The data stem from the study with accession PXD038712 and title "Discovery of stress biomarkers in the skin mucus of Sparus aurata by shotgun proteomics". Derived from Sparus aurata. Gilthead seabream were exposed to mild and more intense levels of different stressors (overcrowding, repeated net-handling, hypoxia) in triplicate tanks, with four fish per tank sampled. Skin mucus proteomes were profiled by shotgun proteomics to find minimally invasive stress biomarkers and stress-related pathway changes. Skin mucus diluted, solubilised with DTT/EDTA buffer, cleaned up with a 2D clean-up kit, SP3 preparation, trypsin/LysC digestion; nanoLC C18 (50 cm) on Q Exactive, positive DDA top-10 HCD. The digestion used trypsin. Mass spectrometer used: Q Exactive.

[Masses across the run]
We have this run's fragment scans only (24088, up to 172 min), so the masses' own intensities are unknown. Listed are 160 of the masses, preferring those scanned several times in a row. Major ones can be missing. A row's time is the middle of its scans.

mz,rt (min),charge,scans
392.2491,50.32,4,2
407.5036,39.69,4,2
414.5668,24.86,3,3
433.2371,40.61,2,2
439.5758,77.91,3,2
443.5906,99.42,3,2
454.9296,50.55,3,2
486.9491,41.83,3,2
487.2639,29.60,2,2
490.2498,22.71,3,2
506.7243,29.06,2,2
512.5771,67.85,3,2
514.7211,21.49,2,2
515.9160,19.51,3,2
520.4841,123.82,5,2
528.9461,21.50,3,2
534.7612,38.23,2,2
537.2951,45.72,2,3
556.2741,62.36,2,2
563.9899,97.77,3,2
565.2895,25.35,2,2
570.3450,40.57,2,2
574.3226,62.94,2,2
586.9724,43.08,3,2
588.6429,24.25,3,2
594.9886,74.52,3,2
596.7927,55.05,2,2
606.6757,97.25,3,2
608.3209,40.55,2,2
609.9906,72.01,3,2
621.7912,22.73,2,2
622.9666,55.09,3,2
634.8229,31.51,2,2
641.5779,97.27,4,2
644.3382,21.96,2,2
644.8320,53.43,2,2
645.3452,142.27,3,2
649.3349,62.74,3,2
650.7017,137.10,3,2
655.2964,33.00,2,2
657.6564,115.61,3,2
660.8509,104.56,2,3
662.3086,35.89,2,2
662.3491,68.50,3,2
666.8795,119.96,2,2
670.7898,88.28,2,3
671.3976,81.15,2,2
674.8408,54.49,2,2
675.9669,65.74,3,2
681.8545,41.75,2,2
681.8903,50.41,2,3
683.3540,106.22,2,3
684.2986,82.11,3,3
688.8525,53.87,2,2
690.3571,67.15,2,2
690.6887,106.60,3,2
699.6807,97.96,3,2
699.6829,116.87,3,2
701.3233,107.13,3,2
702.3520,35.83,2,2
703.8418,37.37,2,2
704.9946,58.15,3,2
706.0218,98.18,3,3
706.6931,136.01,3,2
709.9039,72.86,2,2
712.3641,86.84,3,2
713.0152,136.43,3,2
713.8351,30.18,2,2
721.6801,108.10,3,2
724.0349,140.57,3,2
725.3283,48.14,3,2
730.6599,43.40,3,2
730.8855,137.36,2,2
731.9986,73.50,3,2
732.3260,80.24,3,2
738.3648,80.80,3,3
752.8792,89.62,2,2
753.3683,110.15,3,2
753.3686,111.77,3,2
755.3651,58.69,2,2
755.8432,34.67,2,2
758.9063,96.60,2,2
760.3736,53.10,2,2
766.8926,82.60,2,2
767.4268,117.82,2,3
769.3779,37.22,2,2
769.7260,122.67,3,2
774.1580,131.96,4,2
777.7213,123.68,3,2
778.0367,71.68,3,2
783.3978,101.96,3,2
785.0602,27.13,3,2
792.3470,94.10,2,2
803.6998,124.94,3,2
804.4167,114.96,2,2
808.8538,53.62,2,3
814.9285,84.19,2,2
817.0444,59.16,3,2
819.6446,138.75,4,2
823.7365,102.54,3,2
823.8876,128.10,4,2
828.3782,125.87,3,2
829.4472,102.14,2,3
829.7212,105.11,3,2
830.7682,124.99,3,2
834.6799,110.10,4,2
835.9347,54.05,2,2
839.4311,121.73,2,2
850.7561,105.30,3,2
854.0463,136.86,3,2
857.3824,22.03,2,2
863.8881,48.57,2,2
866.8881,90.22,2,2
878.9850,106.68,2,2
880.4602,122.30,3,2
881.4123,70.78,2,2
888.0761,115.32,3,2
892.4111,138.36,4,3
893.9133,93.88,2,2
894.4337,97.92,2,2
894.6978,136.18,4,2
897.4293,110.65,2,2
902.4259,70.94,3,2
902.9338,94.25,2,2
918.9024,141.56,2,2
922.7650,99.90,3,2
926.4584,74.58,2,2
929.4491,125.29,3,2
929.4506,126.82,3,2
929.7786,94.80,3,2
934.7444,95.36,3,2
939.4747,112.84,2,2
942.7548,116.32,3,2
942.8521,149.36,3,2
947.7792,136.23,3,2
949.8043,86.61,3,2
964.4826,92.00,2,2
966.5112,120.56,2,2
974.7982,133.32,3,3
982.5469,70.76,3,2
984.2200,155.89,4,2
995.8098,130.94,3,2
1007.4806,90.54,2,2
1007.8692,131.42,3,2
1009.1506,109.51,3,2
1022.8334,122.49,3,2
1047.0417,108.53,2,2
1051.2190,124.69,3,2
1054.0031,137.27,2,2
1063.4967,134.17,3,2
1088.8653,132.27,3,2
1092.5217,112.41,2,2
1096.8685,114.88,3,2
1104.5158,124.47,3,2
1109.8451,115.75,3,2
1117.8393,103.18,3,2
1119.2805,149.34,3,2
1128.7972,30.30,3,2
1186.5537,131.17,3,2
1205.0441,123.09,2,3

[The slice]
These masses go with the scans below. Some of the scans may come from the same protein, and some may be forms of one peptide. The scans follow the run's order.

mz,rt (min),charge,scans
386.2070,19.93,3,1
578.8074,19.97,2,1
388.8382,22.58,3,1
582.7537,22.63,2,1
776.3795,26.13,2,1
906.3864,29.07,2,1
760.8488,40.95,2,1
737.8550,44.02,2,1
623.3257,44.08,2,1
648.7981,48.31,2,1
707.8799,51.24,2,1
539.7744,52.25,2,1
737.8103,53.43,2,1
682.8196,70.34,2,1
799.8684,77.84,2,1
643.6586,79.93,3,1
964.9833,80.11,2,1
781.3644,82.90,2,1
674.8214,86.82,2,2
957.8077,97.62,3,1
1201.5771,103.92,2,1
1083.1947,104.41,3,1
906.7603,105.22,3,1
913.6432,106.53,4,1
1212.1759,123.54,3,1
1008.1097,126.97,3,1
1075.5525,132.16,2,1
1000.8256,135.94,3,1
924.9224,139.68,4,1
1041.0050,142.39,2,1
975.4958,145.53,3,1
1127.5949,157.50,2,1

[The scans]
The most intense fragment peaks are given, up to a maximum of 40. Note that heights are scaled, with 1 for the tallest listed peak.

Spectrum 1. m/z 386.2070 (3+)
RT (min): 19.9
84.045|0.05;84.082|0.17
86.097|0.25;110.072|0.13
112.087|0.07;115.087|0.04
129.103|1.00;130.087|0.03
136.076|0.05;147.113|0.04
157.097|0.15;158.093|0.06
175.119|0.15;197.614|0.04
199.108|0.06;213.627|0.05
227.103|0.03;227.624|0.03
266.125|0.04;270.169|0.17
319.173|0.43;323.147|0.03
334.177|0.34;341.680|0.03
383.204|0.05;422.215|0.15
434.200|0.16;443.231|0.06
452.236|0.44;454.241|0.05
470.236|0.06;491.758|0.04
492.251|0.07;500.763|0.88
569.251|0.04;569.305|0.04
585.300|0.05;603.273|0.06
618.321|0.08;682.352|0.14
Fragment assignments: 175.119 y1, 319.173 y3, 434.200 y4, 618.321 y6, 452.236 y8^2+, 500.763 y9^2+, 334.177 y9^3+, 157.097 b2, 158.093 y1-17, 443.231 y8-18^2+, 492.251 y9-17^2+, 129.103 a2, 199.108 int(PE-28), 227.103 int(PE), 383.204 int(PER), 454.241 int(PERA), 682.352 int(PERAID), 84.045 immonium E-18, 86.097 immonium L/I, 112.087 immonium R-17
Sequences that fit:
- GVPERAIDGSR [99%]

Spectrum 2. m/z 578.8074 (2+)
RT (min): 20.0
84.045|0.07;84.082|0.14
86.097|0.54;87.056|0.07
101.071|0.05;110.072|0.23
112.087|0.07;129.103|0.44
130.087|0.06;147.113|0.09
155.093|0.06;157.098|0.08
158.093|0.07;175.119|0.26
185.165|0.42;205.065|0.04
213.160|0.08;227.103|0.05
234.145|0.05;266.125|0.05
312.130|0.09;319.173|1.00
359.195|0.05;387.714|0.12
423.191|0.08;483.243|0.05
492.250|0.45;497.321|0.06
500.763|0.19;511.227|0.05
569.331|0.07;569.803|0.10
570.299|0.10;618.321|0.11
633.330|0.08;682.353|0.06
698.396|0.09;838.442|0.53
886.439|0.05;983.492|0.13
Same neutral mass as scan 1, in a different charge state and at about the same time. Recurring here: that scan's b2, y1, y3, y6 and y9^2+.
Fragment assignments: 175.119 y1, 319.173 y3, 618.321 y6, 387.714 y7^2+, 500.763 y9^2+, 157.098 b2, 838.442 b8, 158.093 y1-17, 886.439 y8-17, 983.492 y9-17, 492.250 y9-17^2+, 483.243 b10-17^2+, 129.103 a2, 569.803 p-18^2+, 570.299 p-17^2+, 227.103 int(PE), 682.353 int(PERAID), 84.045 immonium E-18, 86.097 immonium L/I, 112.087 immonium R-17
Sequences that fit:
- GVPERAIDGSR [99%]

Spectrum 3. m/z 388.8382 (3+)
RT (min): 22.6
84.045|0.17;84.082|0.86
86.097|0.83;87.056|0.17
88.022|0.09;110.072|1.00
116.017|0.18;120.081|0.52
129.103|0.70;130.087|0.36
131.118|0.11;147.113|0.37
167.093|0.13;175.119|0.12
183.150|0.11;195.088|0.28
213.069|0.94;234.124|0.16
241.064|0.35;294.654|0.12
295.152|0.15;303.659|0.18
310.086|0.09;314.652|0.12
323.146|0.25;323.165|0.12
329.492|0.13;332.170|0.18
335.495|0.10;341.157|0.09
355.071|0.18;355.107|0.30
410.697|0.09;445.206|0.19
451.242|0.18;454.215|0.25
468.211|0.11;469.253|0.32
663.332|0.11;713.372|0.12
Fragment assignments: 147.113 y1, 469.253 y5, 303.659 y6^2+, 663.332 y7, 332.170 y7^2+, 454.215 y9^2+, 335.495 y10^3+, 355.107 b3, 129.103 y1-18, 130.087 y1-17, 323.146 int(GHGA), 84.082 immonium K-17, 110.072 immonium H, 120.081 immonium F
Sequences that fit:
- C(cam)PN(-nh3)FGHGAGHK [75%]

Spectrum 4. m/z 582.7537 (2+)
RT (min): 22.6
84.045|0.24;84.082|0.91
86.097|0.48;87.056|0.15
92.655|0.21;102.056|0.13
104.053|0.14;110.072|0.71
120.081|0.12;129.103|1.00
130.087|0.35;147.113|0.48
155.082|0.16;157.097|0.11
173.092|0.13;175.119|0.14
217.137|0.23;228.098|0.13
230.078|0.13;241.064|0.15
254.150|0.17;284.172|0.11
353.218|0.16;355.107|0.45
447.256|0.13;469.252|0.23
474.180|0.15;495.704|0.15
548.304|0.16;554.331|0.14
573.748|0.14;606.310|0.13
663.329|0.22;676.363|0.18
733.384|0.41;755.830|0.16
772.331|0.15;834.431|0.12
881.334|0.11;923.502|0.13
Fragment assignments: 147.113 y1, 284.172 y2, 469.252 y5, 606.310 y6, 663.329 y7, 241.064 b2, 355.107 b3, 881.334 b9, 129.103 y1-18, 130.087 y1-17, 573.748 p-18^2+, 84.082 immonium K-17, 87.056 immonium N, 110.072 immonium H, 120.081 immonium F
Sequences that fit:
- C(pyrocam)PNFGHGAGHK [75%]

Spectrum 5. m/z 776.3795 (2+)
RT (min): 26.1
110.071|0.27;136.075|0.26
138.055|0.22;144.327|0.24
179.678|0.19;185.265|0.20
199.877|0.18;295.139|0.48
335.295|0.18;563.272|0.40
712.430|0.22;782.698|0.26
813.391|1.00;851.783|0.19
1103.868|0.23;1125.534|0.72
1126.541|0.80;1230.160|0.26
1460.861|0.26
Fragment assignments: 813.391 y8, 1125.534 y11, 563.272 y11^2+, 1126.541 y11 M+1
Sequences that fit:
- ESPLPSQPGNQGGQR [60%]

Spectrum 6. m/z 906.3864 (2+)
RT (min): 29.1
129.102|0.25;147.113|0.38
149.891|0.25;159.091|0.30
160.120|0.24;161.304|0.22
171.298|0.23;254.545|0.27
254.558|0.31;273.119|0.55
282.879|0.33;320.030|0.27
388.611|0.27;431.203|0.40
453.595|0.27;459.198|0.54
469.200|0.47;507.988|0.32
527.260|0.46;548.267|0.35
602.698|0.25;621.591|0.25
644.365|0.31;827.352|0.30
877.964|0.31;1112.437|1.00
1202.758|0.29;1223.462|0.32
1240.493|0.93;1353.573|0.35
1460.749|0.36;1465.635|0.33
Fragment assignments: 147.113 y1, 469.200 y4, 1112.437 y10, 1240.493 y11, 1353.573 y12, 827.352 y14^2+, 273.119 b3, 459.198 b4, 129.102 y1-18, 1223.462 y11-17, 431.203 a4, 159.091 immonium W
Sequences that fit:
- ASNWLQGSC(cam)THTQGDK plus a sodium ion in place of a proton (+21.982 Da), site not determined [40%]

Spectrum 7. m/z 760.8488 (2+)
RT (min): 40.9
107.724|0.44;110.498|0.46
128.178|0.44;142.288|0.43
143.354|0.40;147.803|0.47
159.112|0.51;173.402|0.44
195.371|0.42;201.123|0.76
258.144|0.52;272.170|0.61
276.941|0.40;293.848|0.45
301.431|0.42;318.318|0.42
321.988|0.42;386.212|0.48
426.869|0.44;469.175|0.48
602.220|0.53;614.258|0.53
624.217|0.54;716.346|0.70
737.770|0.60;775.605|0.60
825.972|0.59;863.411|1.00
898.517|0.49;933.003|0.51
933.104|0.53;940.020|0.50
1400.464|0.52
Fragment assignments: 272.170 y2, 386.212 y3, 716.346 y6, 863.411 y7, 159.112 a2
Sequences that fit:
- SVQDNNFC(cam)AVNPR [90%]

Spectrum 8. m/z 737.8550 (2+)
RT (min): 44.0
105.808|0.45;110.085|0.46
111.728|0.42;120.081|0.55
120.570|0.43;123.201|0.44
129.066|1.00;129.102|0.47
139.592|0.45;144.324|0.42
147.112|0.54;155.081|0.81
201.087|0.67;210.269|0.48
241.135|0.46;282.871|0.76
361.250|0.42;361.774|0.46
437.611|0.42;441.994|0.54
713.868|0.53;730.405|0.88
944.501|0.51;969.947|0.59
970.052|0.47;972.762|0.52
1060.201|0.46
Fragment assignments: 147.112 y1, 730.405 y6, 944.501 y8, 129.066 b2, 129.102 y1-18
Sequences that fit:
- AGAESDDVNVLQEK [90%]

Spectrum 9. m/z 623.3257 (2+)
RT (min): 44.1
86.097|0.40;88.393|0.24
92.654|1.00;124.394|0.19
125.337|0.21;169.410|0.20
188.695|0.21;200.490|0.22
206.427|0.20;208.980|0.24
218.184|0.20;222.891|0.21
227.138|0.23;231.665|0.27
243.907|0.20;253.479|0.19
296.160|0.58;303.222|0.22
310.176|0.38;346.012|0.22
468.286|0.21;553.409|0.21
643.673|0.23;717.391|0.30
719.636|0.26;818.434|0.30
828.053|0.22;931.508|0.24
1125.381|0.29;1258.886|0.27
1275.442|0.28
Fragment assignments: 717.391 y6, 818.434 y7, 931.508 y8, 86.097 immonium L/I
Sequences that fit:
- EANLTTEALQR [90%]

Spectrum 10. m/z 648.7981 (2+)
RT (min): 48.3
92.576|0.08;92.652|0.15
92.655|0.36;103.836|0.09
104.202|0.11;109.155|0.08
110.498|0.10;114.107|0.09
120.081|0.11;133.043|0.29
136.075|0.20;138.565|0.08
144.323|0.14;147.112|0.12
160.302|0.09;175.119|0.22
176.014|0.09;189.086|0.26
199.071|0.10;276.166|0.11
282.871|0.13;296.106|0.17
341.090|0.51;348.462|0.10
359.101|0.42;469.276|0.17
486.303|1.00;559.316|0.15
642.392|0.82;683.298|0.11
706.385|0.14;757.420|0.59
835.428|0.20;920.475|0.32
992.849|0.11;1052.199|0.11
Fragment assignments: 175.119 y1, 276.166 y2, 486.303 y4, 642.392 y6, 757.420 y7, 920.475 y8, 469.276 y4-17, 199.071 b2-18, 359.101 b3-18, 189.086 a2, 133.043 immonium C(cam), 136.075 immonium Y
Sequences that fit:
- ESC(cam)YDGVPITR [99%]

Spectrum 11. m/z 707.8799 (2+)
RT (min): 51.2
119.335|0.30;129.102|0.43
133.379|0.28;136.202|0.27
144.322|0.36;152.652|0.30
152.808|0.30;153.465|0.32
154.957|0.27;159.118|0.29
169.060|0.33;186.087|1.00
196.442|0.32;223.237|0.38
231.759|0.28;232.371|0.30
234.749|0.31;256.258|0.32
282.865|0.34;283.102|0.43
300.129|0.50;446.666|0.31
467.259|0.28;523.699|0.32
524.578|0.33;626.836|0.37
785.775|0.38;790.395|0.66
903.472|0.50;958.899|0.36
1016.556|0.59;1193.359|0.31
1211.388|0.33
Fragment assignments: 790.395 y7, 903.472 y8, 1016.556 y9, 186.087 b2, 300.129 b3, 129.102 y1-18, 169.060 b2-17, 283.102 b3-17
Sequences that fit:
- GQNVLLTENAEVK [90%]

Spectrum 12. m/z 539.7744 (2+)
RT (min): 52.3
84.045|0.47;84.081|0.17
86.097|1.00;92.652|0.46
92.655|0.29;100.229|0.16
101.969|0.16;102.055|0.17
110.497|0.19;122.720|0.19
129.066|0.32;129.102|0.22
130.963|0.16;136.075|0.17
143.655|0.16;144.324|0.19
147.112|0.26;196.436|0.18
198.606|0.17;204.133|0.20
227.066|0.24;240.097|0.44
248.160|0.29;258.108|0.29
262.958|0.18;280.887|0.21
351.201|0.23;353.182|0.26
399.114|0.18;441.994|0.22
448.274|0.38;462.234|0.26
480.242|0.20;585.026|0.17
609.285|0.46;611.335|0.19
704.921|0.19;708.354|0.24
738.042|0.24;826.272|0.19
Fragment assignments: 147.112 y1, 204.133 y2, 351.201 y3, 480.242 y4, 609.285 y5, 708.354 y6, 258.108 b2, 129.102 y1-18, 462.234 y4-18, 240.097 b2-18, 353.182 b3-18, 102.055 a1, 84.045 immonium E-18, 84.081 immonium K-17, 86.097 immonium L/I
Sequences that fit:
- EQIVEEFGK [99%]

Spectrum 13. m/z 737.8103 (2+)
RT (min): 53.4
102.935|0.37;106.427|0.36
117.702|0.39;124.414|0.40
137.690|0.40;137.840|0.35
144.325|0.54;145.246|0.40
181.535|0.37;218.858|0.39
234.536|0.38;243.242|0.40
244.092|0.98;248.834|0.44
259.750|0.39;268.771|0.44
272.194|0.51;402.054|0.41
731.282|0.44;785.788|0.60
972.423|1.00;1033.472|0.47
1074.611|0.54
Fragment assignments: 731.282 y5, 972.423 y8, 244.092 b3
Sequences that fit:
- AGDMQGALC(cam)C(cam)YTK [90%]

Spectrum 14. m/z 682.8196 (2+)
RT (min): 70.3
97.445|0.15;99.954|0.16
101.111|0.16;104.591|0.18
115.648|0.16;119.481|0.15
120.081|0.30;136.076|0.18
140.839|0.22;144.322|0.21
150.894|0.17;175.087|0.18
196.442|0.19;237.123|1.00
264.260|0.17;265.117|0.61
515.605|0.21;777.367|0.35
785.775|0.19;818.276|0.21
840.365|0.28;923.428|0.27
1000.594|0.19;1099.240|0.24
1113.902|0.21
Fragment assignments: 840.365 y7, 265.117 b2, 237.123 a2, 120.081 immonium F, 136.076 immonium Y
Sequences that fit:
- TYLFSGPNYM(ox)R [60%]

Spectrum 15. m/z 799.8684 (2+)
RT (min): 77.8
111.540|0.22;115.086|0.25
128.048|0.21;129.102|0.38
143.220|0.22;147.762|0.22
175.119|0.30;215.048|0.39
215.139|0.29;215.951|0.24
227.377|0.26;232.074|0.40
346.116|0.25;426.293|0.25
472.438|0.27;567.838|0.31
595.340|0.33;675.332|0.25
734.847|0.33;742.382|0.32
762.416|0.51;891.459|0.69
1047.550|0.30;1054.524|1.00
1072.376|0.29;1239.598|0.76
Fragment assignments: 175.119 y1, 762.416 y6, 891.459 y7, 1054.524 y8, 1239.598 y10, 232.074 b2, 675.332 y11-18^2+, 346.116 int(C(cam)QG)
Sequences that fit:
- AC(cam)QGQYETMELLR [99%]

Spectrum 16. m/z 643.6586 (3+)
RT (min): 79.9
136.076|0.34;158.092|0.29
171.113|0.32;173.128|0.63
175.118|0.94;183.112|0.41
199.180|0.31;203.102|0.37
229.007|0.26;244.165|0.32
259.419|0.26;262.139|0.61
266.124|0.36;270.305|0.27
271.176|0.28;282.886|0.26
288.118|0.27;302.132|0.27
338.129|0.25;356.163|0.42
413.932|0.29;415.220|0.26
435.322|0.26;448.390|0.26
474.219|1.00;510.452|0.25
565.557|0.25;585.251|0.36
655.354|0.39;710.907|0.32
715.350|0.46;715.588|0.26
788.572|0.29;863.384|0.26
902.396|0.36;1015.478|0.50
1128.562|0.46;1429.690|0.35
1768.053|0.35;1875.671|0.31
Fragment assignments: 262.139 y2, 474.219 y4, 902.396 y7, 1015.478 y8, 1128.562 y9, 1429.690 y12, 715.350 y12^2+, 585.251 y5-17, 183.112 b2-18, 173.128 a2, 171.113 int(GL), 266.124 int(HQ), 288.118 int(TEG), 302.132 int(SDV), 136.076 immonium Y
Sequences that fit:
- VTEGLSDVILYHQPDDK [90%]

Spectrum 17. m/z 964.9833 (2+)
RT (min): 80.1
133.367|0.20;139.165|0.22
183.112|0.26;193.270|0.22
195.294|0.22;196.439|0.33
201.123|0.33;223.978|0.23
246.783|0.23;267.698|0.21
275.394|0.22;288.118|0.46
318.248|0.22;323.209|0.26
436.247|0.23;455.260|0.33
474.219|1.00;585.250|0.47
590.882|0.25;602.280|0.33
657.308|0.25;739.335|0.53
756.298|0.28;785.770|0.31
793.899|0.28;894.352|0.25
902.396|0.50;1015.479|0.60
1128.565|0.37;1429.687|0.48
Same neutral mass as scan 16, in a different charge state and at about the same time. Shared peaks include scan 16's y4, y7, y8, y9 and y12.
Fragment assignments: 474.219 y4, 602.280 y5, 739.335 y6, 902.396 y7, 1015.479 y8, 1128.565 y9, 1429.687 y12, 201.123 b2, 585.250 y5-17, 183.112 b2-18, 288.118 int(TEG)
Sequences that fit:
- VTEGLSDVILYHQPDDK [99%]

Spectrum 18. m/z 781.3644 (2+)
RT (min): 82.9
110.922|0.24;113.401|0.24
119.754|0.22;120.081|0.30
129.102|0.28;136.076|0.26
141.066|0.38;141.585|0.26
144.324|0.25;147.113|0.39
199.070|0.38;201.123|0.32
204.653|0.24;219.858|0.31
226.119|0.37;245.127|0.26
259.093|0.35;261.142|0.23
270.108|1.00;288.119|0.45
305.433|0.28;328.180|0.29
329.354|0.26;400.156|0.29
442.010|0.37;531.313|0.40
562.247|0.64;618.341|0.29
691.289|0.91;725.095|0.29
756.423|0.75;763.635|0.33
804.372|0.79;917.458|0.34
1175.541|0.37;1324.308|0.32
Fragment assignments: 147.113 y1, 562.247 y5, 691.289 y6, 804.372 y7, 917.458 y8, 1175.541 y10, 288.119 b3, 129.102 y1-18, 141.066 b2-18, 270.108 b3-18
Sequences that fit:
- ASEVEEILEGNDEK [99%]

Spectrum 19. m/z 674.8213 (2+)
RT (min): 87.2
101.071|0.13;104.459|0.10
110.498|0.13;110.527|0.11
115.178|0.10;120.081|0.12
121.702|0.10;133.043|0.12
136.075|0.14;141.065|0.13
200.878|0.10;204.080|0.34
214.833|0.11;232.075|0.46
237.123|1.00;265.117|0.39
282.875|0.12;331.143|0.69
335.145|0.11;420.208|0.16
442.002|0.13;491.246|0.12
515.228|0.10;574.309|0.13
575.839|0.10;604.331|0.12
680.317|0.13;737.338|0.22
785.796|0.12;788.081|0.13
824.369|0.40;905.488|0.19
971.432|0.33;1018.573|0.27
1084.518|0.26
Fragment assignments: 680.317 y5, 737.338 y6, 824.369 y7, 971.432 y8, 1084.518 y9, 265.117 b2, 237.123 a2, 120.081 immonium F, 136.075 immonium Y
Sequences that fit:
- TYLFSGPNYMR [99%]
Looks chimeric with: C(cam)AVITSILAGESK (2+, m/z 674.86): 232.075 b2, 331.143 b3, 420.208 y4, 491.246 y5, 604.331 y6, 905.488 y9, 1018.573 y10

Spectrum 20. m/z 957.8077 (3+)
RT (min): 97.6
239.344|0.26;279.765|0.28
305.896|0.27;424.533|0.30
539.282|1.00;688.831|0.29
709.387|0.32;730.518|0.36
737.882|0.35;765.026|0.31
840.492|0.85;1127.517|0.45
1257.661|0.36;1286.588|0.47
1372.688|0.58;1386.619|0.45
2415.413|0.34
Fragment assignments: 539.282 y4, 709.387 y6, 1127.517 y10, 840.492 b8, 1257.661 b12, 1372.688 b13
Sequences that fit:
- ALERGSLLGC(cam)SIDITSASDSEAVTYQK [90%]

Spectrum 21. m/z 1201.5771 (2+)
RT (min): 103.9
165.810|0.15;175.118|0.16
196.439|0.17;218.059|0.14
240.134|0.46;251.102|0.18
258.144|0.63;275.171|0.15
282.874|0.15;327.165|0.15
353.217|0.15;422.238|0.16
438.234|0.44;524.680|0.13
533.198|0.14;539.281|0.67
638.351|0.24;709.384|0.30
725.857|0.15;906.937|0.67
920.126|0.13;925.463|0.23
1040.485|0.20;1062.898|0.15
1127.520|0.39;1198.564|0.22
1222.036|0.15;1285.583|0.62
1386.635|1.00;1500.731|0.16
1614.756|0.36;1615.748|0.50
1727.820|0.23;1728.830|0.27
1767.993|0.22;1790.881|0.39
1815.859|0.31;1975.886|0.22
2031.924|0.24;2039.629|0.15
Against scan 20, the neutral mass is about 469.26 Da lighter. Recurring here: scan 20's y4, y6 and y10.
Fragment assignments: 275.171 y2, 438.234 y3, 539.281 y4, 638.351 y5, 709.384 y6, 925.463 y8, 1040.485 y9, 1127.520 y10, 1198.564 y11, 1285.583 y12, 1386.635 y13, 1614.756 y15, 1727.820 y16, 2031.924 y19, 258.144 b3, 240.134 b3-18, 353.217 b4-18, 218.059 int(GC(cam)), 1615.748 y15 M+1, 1728.830 y16 M+1
Sequences that fit:
- GSLLGC(cam)SIDITSASDSEAVTYQK [99%]

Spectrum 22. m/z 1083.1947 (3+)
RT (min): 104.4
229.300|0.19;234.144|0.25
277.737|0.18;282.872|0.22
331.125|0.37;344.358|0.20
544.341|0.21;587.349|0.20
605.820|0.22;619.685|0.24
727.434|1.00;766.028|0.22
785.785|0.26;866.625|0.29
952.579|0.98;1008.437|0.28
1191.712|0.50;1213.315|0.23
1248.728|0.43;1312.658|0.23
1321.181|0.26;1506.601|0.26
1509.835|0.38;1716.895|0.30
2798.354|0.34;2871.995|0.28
Fragment assignments: 234.144 y2, 727.434 y7, 952.579 y9, 1191.712 y12, 1248.728 y13, 1509.835 y15, 331.125 b4, 587.349 y12-18^2+
Sequences that fit:
- ASGDYDGTQIQC(cam)EAELNFGPAAPKPPSVLSK [90%]

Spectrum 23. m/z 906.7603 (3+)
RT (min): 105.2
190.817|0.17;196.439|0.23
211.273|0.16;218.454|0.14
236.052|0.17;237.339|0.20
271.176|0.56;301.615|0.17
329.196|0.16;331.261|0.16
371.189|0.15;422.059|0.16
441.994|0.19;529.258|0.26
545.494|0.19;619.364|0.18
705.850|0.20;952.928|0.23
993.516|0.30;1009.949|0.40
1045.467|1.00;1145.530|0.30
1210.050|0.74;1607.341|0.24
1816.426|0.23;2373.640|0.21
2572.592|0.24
Fragment assignments: 329.196 y3, 993.516 y9, 705.850 y12^2+, 952.928 y16^2+, 1009.949 y17^2+, 1045.467 y18^2+, 1145.530 y20^2+, 1210.050 y21^2+, 529.258 b6
Sequences that fit:
- AGGIETVANEYSDRC(cam)TPSFVSFGPR selected as M+1 [90%]

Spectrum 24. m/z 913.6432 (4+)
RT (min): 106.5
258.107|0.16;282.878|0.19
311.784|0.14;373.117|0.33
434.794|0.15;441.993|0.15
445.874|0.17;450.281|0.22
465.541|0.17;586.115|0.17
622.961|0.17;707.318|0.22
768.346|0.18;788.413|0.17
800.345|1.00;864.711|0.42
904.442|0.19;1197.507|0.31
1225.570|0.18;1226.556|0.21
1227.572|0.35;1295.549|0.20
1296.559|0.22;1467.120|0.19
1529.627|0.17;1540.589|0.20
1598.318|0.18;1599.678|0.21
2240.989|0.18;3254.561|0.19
Fragment assignments: 450.281 y3, 1197.507 y9, 1295.549 y21^2+, 1467.120 y24^2+, 707.318 y5-18
Sequences that fit:
- QADFQEIDDPVDC(cam)HVEQVDVDEDDIC(cam)DRFK [60%]

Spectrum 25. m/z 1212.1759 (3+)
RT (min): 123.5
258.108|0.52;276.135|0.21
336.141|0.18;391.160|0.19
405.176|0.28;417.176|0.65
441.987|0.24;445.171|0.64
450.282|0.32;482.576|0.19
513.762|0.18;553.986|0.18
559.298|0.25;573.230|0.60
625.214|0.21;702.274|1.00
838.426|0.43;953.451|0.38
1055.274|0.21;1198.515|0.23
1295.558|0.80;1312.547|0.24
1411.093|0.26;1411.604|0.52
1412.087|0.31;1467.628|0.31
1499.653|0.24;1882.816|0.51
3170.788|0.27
Fragment assignments: 450.282 y3, 838.426 y6, 953.451 y7, 1312.547 y10, 1411.604 y11, 1882.816 y15, 1295.558 y21^2+, 445.171 b4, 573.230 b5, 702.274 b6, 417.176 a4, 258.108 int(QE), 276.135 int(FQ), 391.160 int(DFQ), 405.176 int(FQE)
Sequences that fit:
- (pyro)-QADFQEIDDPVDC(cam)HVEQVDVDEDDIC(cam)DRFK [90%]

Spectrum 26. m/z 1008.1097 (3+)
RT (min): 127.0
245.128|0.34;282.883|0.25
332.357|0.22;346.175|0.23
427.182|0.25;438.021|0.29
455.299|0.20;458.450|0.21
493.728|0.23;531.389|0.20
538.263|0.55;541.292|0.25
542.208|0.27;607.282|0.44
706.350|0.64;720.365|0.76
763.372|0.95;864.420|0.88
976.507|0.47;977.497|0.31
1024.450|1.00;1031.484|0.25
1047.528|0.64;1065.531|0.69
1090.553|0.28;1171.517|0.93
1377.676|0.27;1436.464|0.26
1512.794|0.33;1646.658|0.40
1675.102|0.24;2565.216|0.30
Fragment assignments: 538.263 y4, 706.350 y6, 763.372 y7, 864.420 y8, 1024.450 y9, 1171.517 y10, 1646.658 y14, 607.282 b5, 720.365 b6, 1065.531 b9, 1047.528 b9-18, 245.128 int(PF), 346.175 int(PFT), 427.182 int(PDVD), 542.208 int(PDVDD)
Sequences that fit:
- AEYSRIPFTPDVDDNMFC(cam)TGPASFER [90%]

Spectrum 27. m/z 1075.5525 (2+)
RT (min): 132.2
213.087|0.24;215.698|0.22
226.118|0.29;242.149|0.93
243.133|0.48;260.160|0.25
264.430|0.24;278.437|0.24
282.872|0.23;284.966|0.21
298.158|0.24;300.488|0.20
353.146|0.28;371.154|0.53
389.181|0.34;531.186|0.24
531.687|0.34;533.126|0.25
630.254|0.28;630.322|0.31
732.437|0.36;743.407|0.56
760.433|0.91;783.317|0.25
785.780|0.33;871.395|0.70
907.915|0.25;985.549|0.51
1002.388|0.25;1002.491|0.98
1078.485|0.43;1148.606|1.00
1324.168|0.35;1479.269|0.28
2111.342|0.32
Fragment assignments: 260.160 y2, 1002.491 y9, 760.433 b6, 985.549 b8, 1148.606 b9, 242.149 y2-18, 243.133 y2-17, 630.322 b5-17, 743.407 b6-17, 732.437 a6, 371.154 int(PGTD), 389.181 int(PQY), 531.186 int(PGTDC(cam)), 630.254 int(PGTDC(cam)V)
Sequences that fit:
- KYQLNLPQYPGTDC(cam)VLQL [60%]

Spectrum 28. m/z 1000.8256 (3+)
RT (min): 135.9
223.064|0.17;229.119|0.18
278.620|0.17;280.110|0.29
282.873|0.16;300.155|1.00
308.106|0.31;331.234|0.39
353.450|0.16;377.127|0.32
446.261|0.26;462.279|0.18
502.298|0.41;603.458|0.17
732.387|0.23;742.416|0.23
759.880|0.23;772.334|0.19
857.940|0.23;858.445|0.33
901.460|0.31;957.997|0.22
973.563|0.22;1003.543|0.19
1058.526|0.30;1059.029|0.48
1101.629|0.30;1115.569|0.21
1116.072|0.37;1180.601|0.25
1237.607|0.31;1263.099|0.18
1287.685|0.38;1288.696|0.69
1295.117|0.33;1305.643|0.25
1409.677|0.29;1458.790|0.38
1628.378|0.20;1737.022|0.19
Fragment assignments: 331.234 y3, 446.261 y4, 732.387 y7, 1003.543 y10, 1058.526 y21^2+, 300.155 b3, 772.334 b7, 1059.029 y21^2+ M+1
Sequences that fit:
- LADLDDELDSLSPVGRDADSLASQADALK [90%]
Looks chimeric with: C(cam)FSFGIGEGASSALINGLAK (2+, m/z 1000.00): 308.106 b2, 502.298 y5, 973.563 y10, 1101.629 y12, 1287.685 y14

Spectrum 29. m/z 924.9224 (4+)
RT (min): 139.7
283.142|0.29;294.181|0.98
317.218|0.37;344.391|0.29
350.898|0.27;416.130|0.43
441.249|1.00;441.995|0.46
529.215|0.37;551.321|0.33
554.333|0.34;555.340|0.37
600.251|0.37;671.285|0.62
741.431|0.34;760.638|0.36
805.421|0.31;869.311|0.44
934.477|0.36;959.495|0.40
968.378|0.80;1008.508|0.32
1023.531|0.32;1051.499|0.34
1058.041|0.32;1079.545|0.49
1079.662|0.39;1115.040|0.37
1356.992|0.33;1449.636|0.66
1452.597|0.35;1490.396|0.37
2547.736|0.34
Fragment assignments: 294.181 y2, 441.249 y3, 554.333 y4, 1449.636 y12, 283.142 int(PQG)
Sequences that fit:
- GIQDDFPGVPTHLDAAVEC(cam)PQGEC(cam)M(ox)TDSVLFFK [60%]

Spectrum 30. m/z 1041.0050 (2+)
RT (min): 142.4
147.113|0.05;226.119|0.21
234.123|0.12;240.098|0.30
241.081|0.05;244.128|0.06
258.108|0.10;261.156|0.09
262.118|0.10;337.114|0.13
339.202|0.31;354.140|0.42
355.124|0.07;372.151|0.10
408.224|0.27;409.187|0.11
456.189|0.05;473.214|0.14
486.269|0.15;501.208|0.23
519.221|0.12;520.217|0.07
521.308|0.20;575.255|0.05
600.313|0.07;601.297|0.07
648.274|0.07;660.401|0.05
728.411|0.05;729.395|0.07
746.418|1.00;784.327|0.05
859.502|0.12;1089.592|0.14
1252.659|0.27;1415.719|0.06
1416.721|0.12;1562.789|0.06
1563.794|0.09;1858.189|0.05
Fragment assignments: 147.113 y1, 261.156 y2, 408.224 y3, 521.308 y4, 746.418 y6, 859.502 y7, 1089.592 y9, 1252.659 y10, 1415.719 y11, 1562.789 y12, 258.108 b2, 372.151 b3, 519.221 b4, 244.128 y2-17, 729.395 y6-17, 240.098 b2-18, 241.081 b2-17, 354.140 b3-18, 355.124 b3-17, 501.208 b4-18, 648.274 b5-18, 226.119 int(PQ), 234.123 int(NF-28), 262.118 int(NF), 339.202 int(IPQ), 409.187 int(NFF), 486.269 int(PQIF), 600.313 int(PQIFN), 1563.794 y12 M+1
Sequences that fit:
- EQNFFYYTEIPQIFNK [99%]

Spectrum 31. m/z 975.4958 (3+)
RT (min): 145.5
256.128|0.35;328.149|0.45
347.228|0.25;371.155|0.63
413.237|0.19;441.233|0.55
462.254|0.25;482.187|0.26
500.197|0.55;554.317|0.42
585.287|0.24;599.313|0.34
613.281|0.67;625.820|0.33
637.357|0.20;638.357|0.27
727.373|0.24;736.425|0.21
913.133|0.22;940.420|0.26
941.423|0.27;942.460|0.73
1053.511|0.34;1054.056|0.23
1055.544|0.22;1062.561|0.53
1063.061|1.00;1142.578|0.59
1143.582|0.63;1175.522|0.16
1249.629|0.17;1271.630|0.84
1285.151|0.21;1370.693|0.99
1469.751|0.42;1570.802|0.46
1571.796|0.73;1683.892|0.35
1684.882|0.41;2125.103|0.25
Fragment assignments: 347.228 y3, 727.373 y13^2+, 2125.103 y18, 1063.061 y18^2+, 1285.151 y22^2+, 1143.582 b20^2+, 1054.056 y18-18^2+
Sequences that fit:
- ELILDSEDTWIRLEGLAETTEYTVK [60%]

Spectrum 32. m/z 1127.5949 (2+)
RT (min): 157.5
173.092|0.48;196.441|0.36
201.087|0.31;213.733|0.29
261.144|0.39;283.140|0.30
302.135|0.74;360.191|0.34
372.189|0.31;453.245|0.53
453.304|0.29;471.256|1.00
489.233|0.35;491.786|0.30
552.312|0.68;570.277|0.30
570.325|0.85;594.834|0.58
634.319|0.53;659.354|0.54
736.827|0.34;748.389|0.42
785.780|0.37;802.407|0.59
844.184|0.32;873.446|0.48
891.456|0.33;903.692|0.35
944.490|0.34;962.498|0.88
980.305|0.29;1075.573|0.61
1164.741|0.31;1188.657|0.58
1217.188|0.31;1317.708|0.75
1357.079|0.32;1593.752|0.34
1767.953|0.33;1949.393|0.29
Fragment assignments: 261.144 y2, 471.256 b6, 570.325 b7, 891.456 b10, 962.498 b11, 1075.573 b12, 1188.657 b13, 1317.708 b14, 453.245 b6-18, 552.312 b7-18, 802.407 b9-18, 873.446 b10-18, 944.490 b11-18, 173.092 int(AT), 201.087 int(AE), 302.135 int(TAE)
Sequences that fit:
- VGATAAVYSAAILEYLTAEVLE [90%]

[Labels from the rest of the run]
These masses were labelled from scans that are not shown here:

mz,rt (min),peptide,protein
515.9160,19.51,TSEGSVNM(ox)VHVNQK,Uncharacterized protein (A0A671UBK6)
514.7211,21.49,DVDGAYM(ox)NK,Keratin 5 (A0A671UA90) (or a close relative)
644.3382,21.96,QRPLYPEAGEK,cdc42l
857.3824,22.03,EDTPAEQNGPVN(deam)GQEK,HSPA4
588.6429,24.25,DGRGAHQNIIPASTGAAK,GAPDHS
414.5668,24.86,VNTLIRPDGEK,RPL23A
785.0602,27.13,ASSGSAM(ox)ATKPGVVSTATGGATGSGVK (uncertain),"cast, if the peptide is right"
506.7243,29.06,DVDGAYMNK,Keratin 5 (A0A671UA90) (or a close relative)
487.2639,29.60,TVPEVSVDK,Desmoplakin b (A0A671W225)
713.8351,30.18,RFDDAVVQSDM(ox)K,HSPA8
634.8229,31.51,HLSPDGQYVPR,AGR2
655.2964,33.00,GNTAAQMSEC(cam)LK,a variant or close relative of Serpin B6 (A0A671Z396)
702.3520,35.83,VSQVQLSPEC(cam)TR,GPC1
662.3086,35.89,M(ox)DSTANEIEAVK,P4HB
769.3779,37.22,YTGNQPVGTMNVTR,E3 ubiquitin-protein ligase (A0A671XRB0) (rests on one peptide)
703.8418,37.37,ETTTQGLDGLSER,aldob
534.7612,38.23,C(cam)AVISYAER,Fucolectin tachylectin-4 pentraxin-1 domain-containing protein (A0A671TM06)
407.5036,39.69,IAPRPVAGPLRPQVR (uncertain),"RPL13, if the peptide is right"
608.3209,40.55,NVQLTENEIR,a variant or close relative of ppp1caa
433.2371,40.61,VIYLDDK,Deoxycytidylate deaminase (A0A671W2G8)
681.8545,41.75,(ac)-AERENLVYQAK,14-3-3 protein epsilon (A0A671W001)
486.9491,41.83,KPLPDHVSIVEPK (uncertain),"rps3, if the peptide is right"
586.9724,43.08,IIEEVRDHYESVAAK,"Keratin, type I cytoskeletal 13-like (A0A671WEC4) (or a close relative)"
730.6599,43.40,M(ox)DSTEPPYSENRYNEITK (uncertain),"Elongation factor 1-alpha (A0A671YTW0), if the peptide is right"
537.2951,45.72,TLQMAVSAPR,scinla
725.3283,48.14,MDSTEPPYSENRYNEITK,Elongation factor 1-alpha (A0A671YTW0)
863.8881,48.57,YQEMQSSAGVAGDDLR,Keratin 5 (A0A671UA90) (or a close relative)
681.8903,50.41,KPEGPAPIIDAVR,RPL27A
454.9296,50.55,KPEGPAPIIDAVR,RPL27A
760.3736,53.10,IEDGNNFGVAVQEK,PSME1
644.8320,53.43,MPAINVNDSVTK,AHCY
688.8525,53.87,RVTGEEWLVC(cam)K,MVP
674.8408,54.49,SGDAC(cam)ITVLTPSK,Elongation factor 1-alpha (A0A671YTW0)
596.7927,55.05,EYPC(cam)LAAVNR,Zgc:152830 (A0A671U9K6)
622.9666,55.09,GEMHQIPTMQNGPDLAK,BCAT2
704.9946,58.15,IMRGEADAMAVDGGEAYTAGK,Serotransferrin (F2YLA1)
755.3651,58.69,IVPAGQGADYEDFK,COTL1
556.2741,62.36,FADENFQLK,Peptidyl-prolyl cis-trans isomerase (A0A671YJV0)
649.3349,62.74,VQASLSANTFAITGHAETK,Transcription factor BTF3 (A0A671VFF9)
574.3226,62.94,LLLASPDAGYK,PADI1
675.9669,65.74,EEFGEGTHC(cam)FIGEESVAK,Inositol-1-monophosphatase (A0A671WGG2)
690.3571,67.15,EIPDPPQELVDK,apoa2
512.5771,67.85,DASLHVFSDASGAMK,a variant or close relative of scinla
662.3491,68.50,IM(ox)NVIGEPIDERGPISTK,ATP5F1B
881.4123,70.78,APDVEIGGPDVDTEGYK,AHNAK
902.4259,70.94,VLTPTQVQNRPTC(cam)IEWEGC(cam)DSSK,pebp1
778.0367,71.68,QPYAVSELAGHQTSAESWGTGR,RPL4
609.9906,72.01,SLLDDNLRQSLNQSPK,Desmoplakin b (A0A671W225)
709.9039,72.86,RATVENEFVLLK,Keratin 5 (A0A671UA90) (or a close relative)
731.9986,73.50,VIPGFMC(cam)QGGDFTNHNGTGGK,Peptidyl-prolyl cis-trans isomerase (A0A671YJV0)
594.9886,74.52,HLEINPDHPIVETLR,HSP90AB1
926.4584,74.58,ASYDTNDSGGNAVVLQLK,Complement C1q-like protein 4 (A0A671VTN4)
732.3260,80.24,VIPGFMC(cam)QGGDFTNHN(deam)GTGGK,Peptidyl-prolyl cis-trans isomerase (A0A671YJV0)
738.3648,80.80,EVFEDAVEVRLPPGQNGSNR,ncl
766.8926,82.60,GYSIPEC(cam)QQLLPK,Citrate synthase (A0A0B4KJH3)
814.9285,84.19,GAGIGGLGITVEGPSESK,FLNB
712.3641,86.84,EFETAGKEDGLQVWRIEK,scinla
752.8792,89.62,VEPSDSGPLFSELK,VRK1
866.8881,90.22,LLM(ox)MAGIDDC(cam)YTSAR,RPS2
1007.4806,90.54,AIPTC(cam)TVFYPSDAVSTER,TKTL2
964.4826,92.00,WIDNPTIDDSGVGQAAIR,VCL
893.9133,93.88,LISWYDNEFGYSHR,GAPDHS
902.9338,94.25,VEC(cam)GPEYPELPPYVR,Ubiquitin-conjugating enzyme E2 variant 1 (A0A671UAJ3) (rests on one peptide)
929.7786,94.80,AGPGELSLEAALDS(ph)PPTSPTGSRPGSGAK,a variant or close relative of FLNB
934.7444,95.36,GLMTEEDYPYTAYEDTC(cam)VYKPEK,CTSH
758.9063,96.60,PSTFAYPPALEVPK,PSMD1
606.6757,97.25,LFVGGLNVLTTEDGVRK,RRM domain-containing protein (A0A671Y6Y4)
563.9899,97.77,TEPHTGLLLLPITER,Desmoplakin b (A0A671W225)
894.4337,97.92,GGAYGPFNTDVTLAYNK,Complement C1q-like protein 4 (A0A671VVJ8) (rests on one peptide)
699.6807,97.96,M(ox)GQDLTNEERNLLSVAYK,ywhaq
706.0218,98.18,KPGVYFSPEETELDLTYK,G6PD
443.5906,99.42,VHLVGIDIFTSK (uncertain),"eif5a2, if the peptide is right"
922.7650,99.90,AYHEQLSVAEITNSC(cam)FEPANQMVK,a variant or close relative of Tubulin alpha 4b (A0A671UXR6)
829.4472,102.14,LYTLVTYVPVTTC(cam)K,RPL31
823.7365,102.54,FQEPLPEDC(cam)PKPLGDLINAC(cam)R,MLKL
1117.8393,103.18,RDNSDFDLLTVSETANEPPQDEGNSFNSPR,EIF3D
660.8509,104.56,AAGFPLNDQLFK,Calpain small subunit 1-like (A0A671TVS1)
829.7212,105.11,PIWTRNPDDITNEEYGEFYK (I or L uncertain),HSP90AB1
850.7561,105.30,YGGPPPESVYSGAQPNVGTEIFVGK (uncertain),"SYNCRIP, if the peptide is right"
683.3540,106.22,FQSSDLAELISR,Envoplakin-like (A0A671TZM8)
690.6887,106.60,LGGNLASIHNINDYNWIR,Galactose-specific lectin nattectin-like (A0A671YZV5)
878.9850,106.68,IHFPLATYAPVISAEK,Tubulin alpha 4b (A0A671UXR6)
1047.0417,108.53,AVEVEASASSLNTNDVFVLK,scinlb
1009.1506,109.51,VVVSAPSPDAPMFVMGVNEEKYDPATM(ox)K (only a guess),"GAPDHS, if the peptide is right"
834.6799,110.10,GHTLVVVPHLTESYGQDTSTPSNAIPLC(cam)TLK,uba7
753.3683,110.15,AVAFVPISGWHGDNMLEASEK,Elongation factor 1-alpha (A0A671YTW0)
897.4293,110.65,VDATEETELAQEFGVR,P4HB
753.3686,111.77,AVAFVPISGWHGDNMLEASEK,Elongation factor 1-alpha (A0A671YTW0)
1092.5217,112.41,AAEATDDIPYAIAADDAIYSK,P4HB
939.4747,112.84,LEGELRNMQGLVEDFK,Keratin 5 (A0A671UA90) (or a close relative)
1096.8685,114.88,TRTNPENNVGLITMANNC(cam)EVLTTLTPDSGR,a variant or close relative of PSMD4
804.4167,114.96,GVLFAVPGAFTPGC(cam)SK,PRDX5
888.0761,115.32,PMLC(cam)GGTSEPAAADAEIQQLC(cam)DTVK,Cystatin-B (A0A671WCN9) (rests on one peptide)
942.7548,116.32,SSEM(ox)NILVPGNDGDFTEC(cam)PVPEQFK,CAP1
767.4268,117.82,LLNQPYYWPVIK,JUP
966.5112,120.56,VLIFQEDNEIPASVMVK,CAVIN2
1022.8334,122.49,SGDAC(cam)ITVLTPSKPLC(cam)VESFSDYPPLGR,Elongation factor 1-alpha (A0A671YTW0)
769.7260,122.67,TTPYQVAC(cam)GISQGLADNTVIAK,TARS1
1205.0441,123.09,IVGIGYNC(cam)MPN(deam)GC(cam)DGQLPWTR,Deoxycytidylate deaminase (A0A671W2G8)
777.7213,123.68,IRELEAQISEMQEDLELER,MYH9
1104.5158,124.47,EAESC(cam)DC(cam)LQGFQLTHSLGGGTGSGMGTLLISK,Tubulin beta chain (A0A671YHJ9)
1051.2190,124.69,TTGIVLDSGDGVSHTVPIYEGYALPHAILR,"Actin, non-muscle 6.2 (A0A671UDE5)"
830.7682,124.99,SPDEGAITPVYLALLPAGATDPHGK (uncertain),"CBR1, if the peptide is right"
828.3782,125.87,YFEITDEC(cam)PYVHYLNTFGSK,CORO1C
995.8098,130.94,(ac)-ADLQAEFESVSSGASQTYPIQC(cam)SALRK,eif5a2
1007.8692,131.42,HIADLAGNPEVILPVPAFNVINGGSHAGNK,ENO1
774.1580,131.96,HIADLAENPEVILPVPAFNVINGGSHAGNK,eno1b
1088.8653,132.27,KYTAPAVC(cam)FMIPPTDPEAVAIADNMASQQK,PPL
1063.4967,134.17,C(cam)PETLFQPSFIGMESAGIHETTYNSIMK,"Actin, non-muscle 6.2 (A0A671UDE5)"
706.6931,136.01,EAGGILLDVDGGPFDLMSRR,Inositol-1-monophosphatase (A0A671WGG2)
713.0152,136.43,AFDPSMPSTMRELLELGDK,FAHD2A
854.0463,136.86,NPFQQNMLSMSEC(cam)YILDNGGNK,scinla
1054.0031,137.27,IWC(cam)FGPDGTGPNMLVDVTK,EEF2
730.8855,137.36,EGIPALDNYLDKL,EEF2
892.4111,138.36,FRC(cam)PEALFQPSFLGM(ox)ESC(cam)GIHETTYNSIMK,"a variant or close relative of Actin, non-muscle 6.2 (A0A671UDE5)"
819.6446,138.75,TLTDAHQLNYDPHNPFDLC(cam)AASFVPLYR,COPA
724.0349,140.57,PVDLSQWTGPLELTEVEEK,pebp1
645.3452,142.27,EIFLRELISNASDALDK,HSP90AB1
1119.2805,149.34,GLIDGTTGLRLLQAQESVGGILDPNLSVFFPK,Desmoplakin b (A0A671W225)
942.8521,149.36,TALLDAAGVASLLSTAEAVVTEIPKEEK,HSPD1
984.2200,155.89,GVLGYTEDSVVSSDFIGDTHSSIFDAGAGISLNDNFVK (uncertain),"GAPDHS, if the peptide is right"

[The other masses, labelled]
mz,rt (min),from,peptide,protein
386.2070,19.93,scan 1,GVPERAIDGSR,Fucolectin tachylectin-4 pentraxin-1 domain-containing protein (A0A671XPW7)
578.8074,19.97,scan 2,GVPERAIDGSR,Fucolectin tachylectin-4 pentraxin-1 domain-containing protein (A0A671XPW7)
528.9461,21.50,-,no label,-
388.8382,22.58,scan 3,C(cam)PN(-nh3)FGHGAGHK (uncertain),"hpxb, if the peptide is right"
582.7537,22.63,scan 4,C(pyrocam)PNFGHGAGHK (uncertain),"hpxb, if the peptide is right"
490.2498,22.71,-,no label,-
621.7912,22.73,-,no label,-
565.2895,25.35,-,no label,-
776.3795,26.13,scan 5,ESPLPSQPGNQGGQR (uncertain),"MAP4K4, if the peptide is right"
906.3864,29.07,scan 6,ASNWLQGSC(cam)THTQGDK with a sodium ion in place of a proton (+21.982 Da) (unlocalised) (only a guess),"Fucolectin tachylectin-4 pentraxin-1 domain-containing protein (A0A671XPW7), if the peptide is right"
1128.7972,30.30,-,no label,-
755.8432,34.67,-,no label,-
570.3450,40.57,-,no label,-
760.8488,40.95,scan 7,SVQDNNFC(cam)AVNPR,CORO2A
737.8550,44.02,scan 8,AGAESDDVNVLQEK,MACF1
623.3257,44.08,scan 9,EANLTTEALQR,MACF1
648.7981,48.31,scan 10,ESC(cam)YDGVPITR,CORO2A
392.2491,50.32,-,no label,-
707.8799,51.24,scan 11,GQNVLLTENAEVK,MAP4K4
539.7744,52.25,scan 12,EQIVEEFGK,SYNCRIP
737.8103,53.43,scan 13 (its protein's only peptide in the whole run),AGDMQGALC(cam)C(cam)YTK,UNC45A (rests on one peptide)
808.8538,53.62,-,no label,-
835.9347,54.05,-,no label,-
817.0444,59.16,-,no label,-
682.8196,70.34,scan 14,TYLFSGPNYM(ox)R (uncertain),"hpxb, if the peptide is right"
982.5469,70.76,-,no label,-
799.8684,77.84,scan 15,AC(cam)QGQYETMELLR,TBC1D10A
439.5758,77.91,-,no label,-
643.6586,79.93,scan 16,VTEGLSDVILYHQPDDK,SYNCRIP
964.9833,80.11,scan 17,VTEGLSDVILYHQPDDK,SYNCRIP
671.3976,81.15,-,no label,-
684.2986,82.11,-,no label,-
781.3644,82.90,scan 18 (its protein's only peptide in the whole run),ASEVEEILEGNDEK,SMARCB1 (rests on one peptide)
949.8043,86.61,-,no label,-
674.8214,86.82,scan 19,TYLFSGPNYMR,hpxb
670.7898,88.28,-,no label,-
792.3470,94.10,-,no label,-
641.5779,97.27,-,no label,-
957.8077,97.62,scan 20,ALERGSLLGC(cam)SIDITSASDSEAVTYQK,Calpain-2 catalytic subunit (A0A671YMV5)
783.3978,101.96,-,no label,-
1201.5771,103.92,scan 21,GSLLGC(cam)SIDITSASDSEAVTYQK,Calpain-2 catalytic subunit (A0A671YMV5)
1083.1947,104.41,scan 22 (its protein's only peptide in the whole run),ASGDYDGTQIQC(cam)EAELNFGPAAPKPPSVLSK,Ig-like domain-containing protein (A0A671VA98) (rests on one peptide)
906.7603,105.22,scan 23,AGGIETVANEYSDRC(cam)TPSFVSFGPR selected as M+1,HSPA4
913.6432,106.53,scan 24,QADFQEIDDPVDC(cam)HVEQVDVDEDDIC(cam)DRFK (uncertain),"Calpain-2 catalytic subunit (A0A671YMV5), if the peptide is right"
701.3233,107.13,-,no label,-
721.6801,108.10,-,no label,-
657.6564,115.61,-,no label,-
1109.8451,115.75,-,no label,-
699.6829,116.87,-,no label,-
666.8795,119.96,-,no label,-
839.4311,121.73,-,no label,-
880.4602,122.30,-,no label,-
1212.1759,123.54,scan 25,(pyro)-QADFQEIDDPVDC(cam)HVEQVDVDEDDIC(cam)DRFK,Calpain-2 catalytic subunit (A0A671YMV5)
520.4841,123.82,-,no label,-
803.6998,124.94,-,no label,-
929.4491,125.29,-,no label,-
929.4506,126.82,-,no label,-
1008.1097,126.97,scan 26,AEYSRIPFTPDVDDNMFC(cam)TGPASFER,Haptoglobin (A0A1Z1ED51)
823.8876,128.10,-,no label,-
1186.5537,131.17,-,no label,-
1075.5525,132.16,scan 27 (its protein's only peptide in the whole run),KYQLNLPQYPGTDC(cam)VLQL (uncertain),"NAXE, if the peptide is right (rests on one peptide)"
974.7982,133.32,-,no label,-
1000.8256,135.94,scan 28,LADLDDELDSLSPVGRDADSLASQADALK,MACF1
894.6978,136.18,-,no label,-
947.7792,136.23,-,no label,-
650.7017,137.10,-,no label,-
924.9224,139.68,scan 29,GIQDDFPGVPTHLDAAVEC(cam)PQGEC(cam)M(ox)TDSVLFFK (uncertain),"hpxb, if the peptide is right"
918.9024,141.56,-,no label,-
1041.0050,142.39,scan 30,EQNFFYYTEIPQIFNK,TRIP10
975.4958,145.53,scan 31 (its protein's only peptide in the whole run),ELILDSEDTWIRLEGLAETTEYTVK (uncertain),"TNR, if the peptide is right (rests on one peptide)"
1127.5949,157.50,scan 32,VGATAAVYSAAILEYLTAEVLE,H2AZ2

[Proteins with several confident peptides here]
- Scans 7 and 10: 2 peptides of Coronin (CORO2A, A0A671WN44). These scans cover residues 35-58 of its 535 residues.
- Scans 8, 9 and 28: 3 peptides of Microtubule actin crosslinking factor 1 (MACF1, A0A671XCI9). These scans cover residues 1868-1881, 2566-2576 and 3359-3387 of its 5711 residues.
- Scans 12, 16 and 17: 2 peptides of Synaptotagmin binding, cytoplasmic RNA interacting protein (SYNCRIP, A0A671U0E9). These scans cover residues 258-283 of its 630 residues.
- Scans 20, 21 and 25: 3 peptides of Calpain-2 catalytic subunit (LOC115597147, A0A671YMV5). These scans cover residues 231-257 and 506-535 of its 700 residues. Scan 24 may belong here too.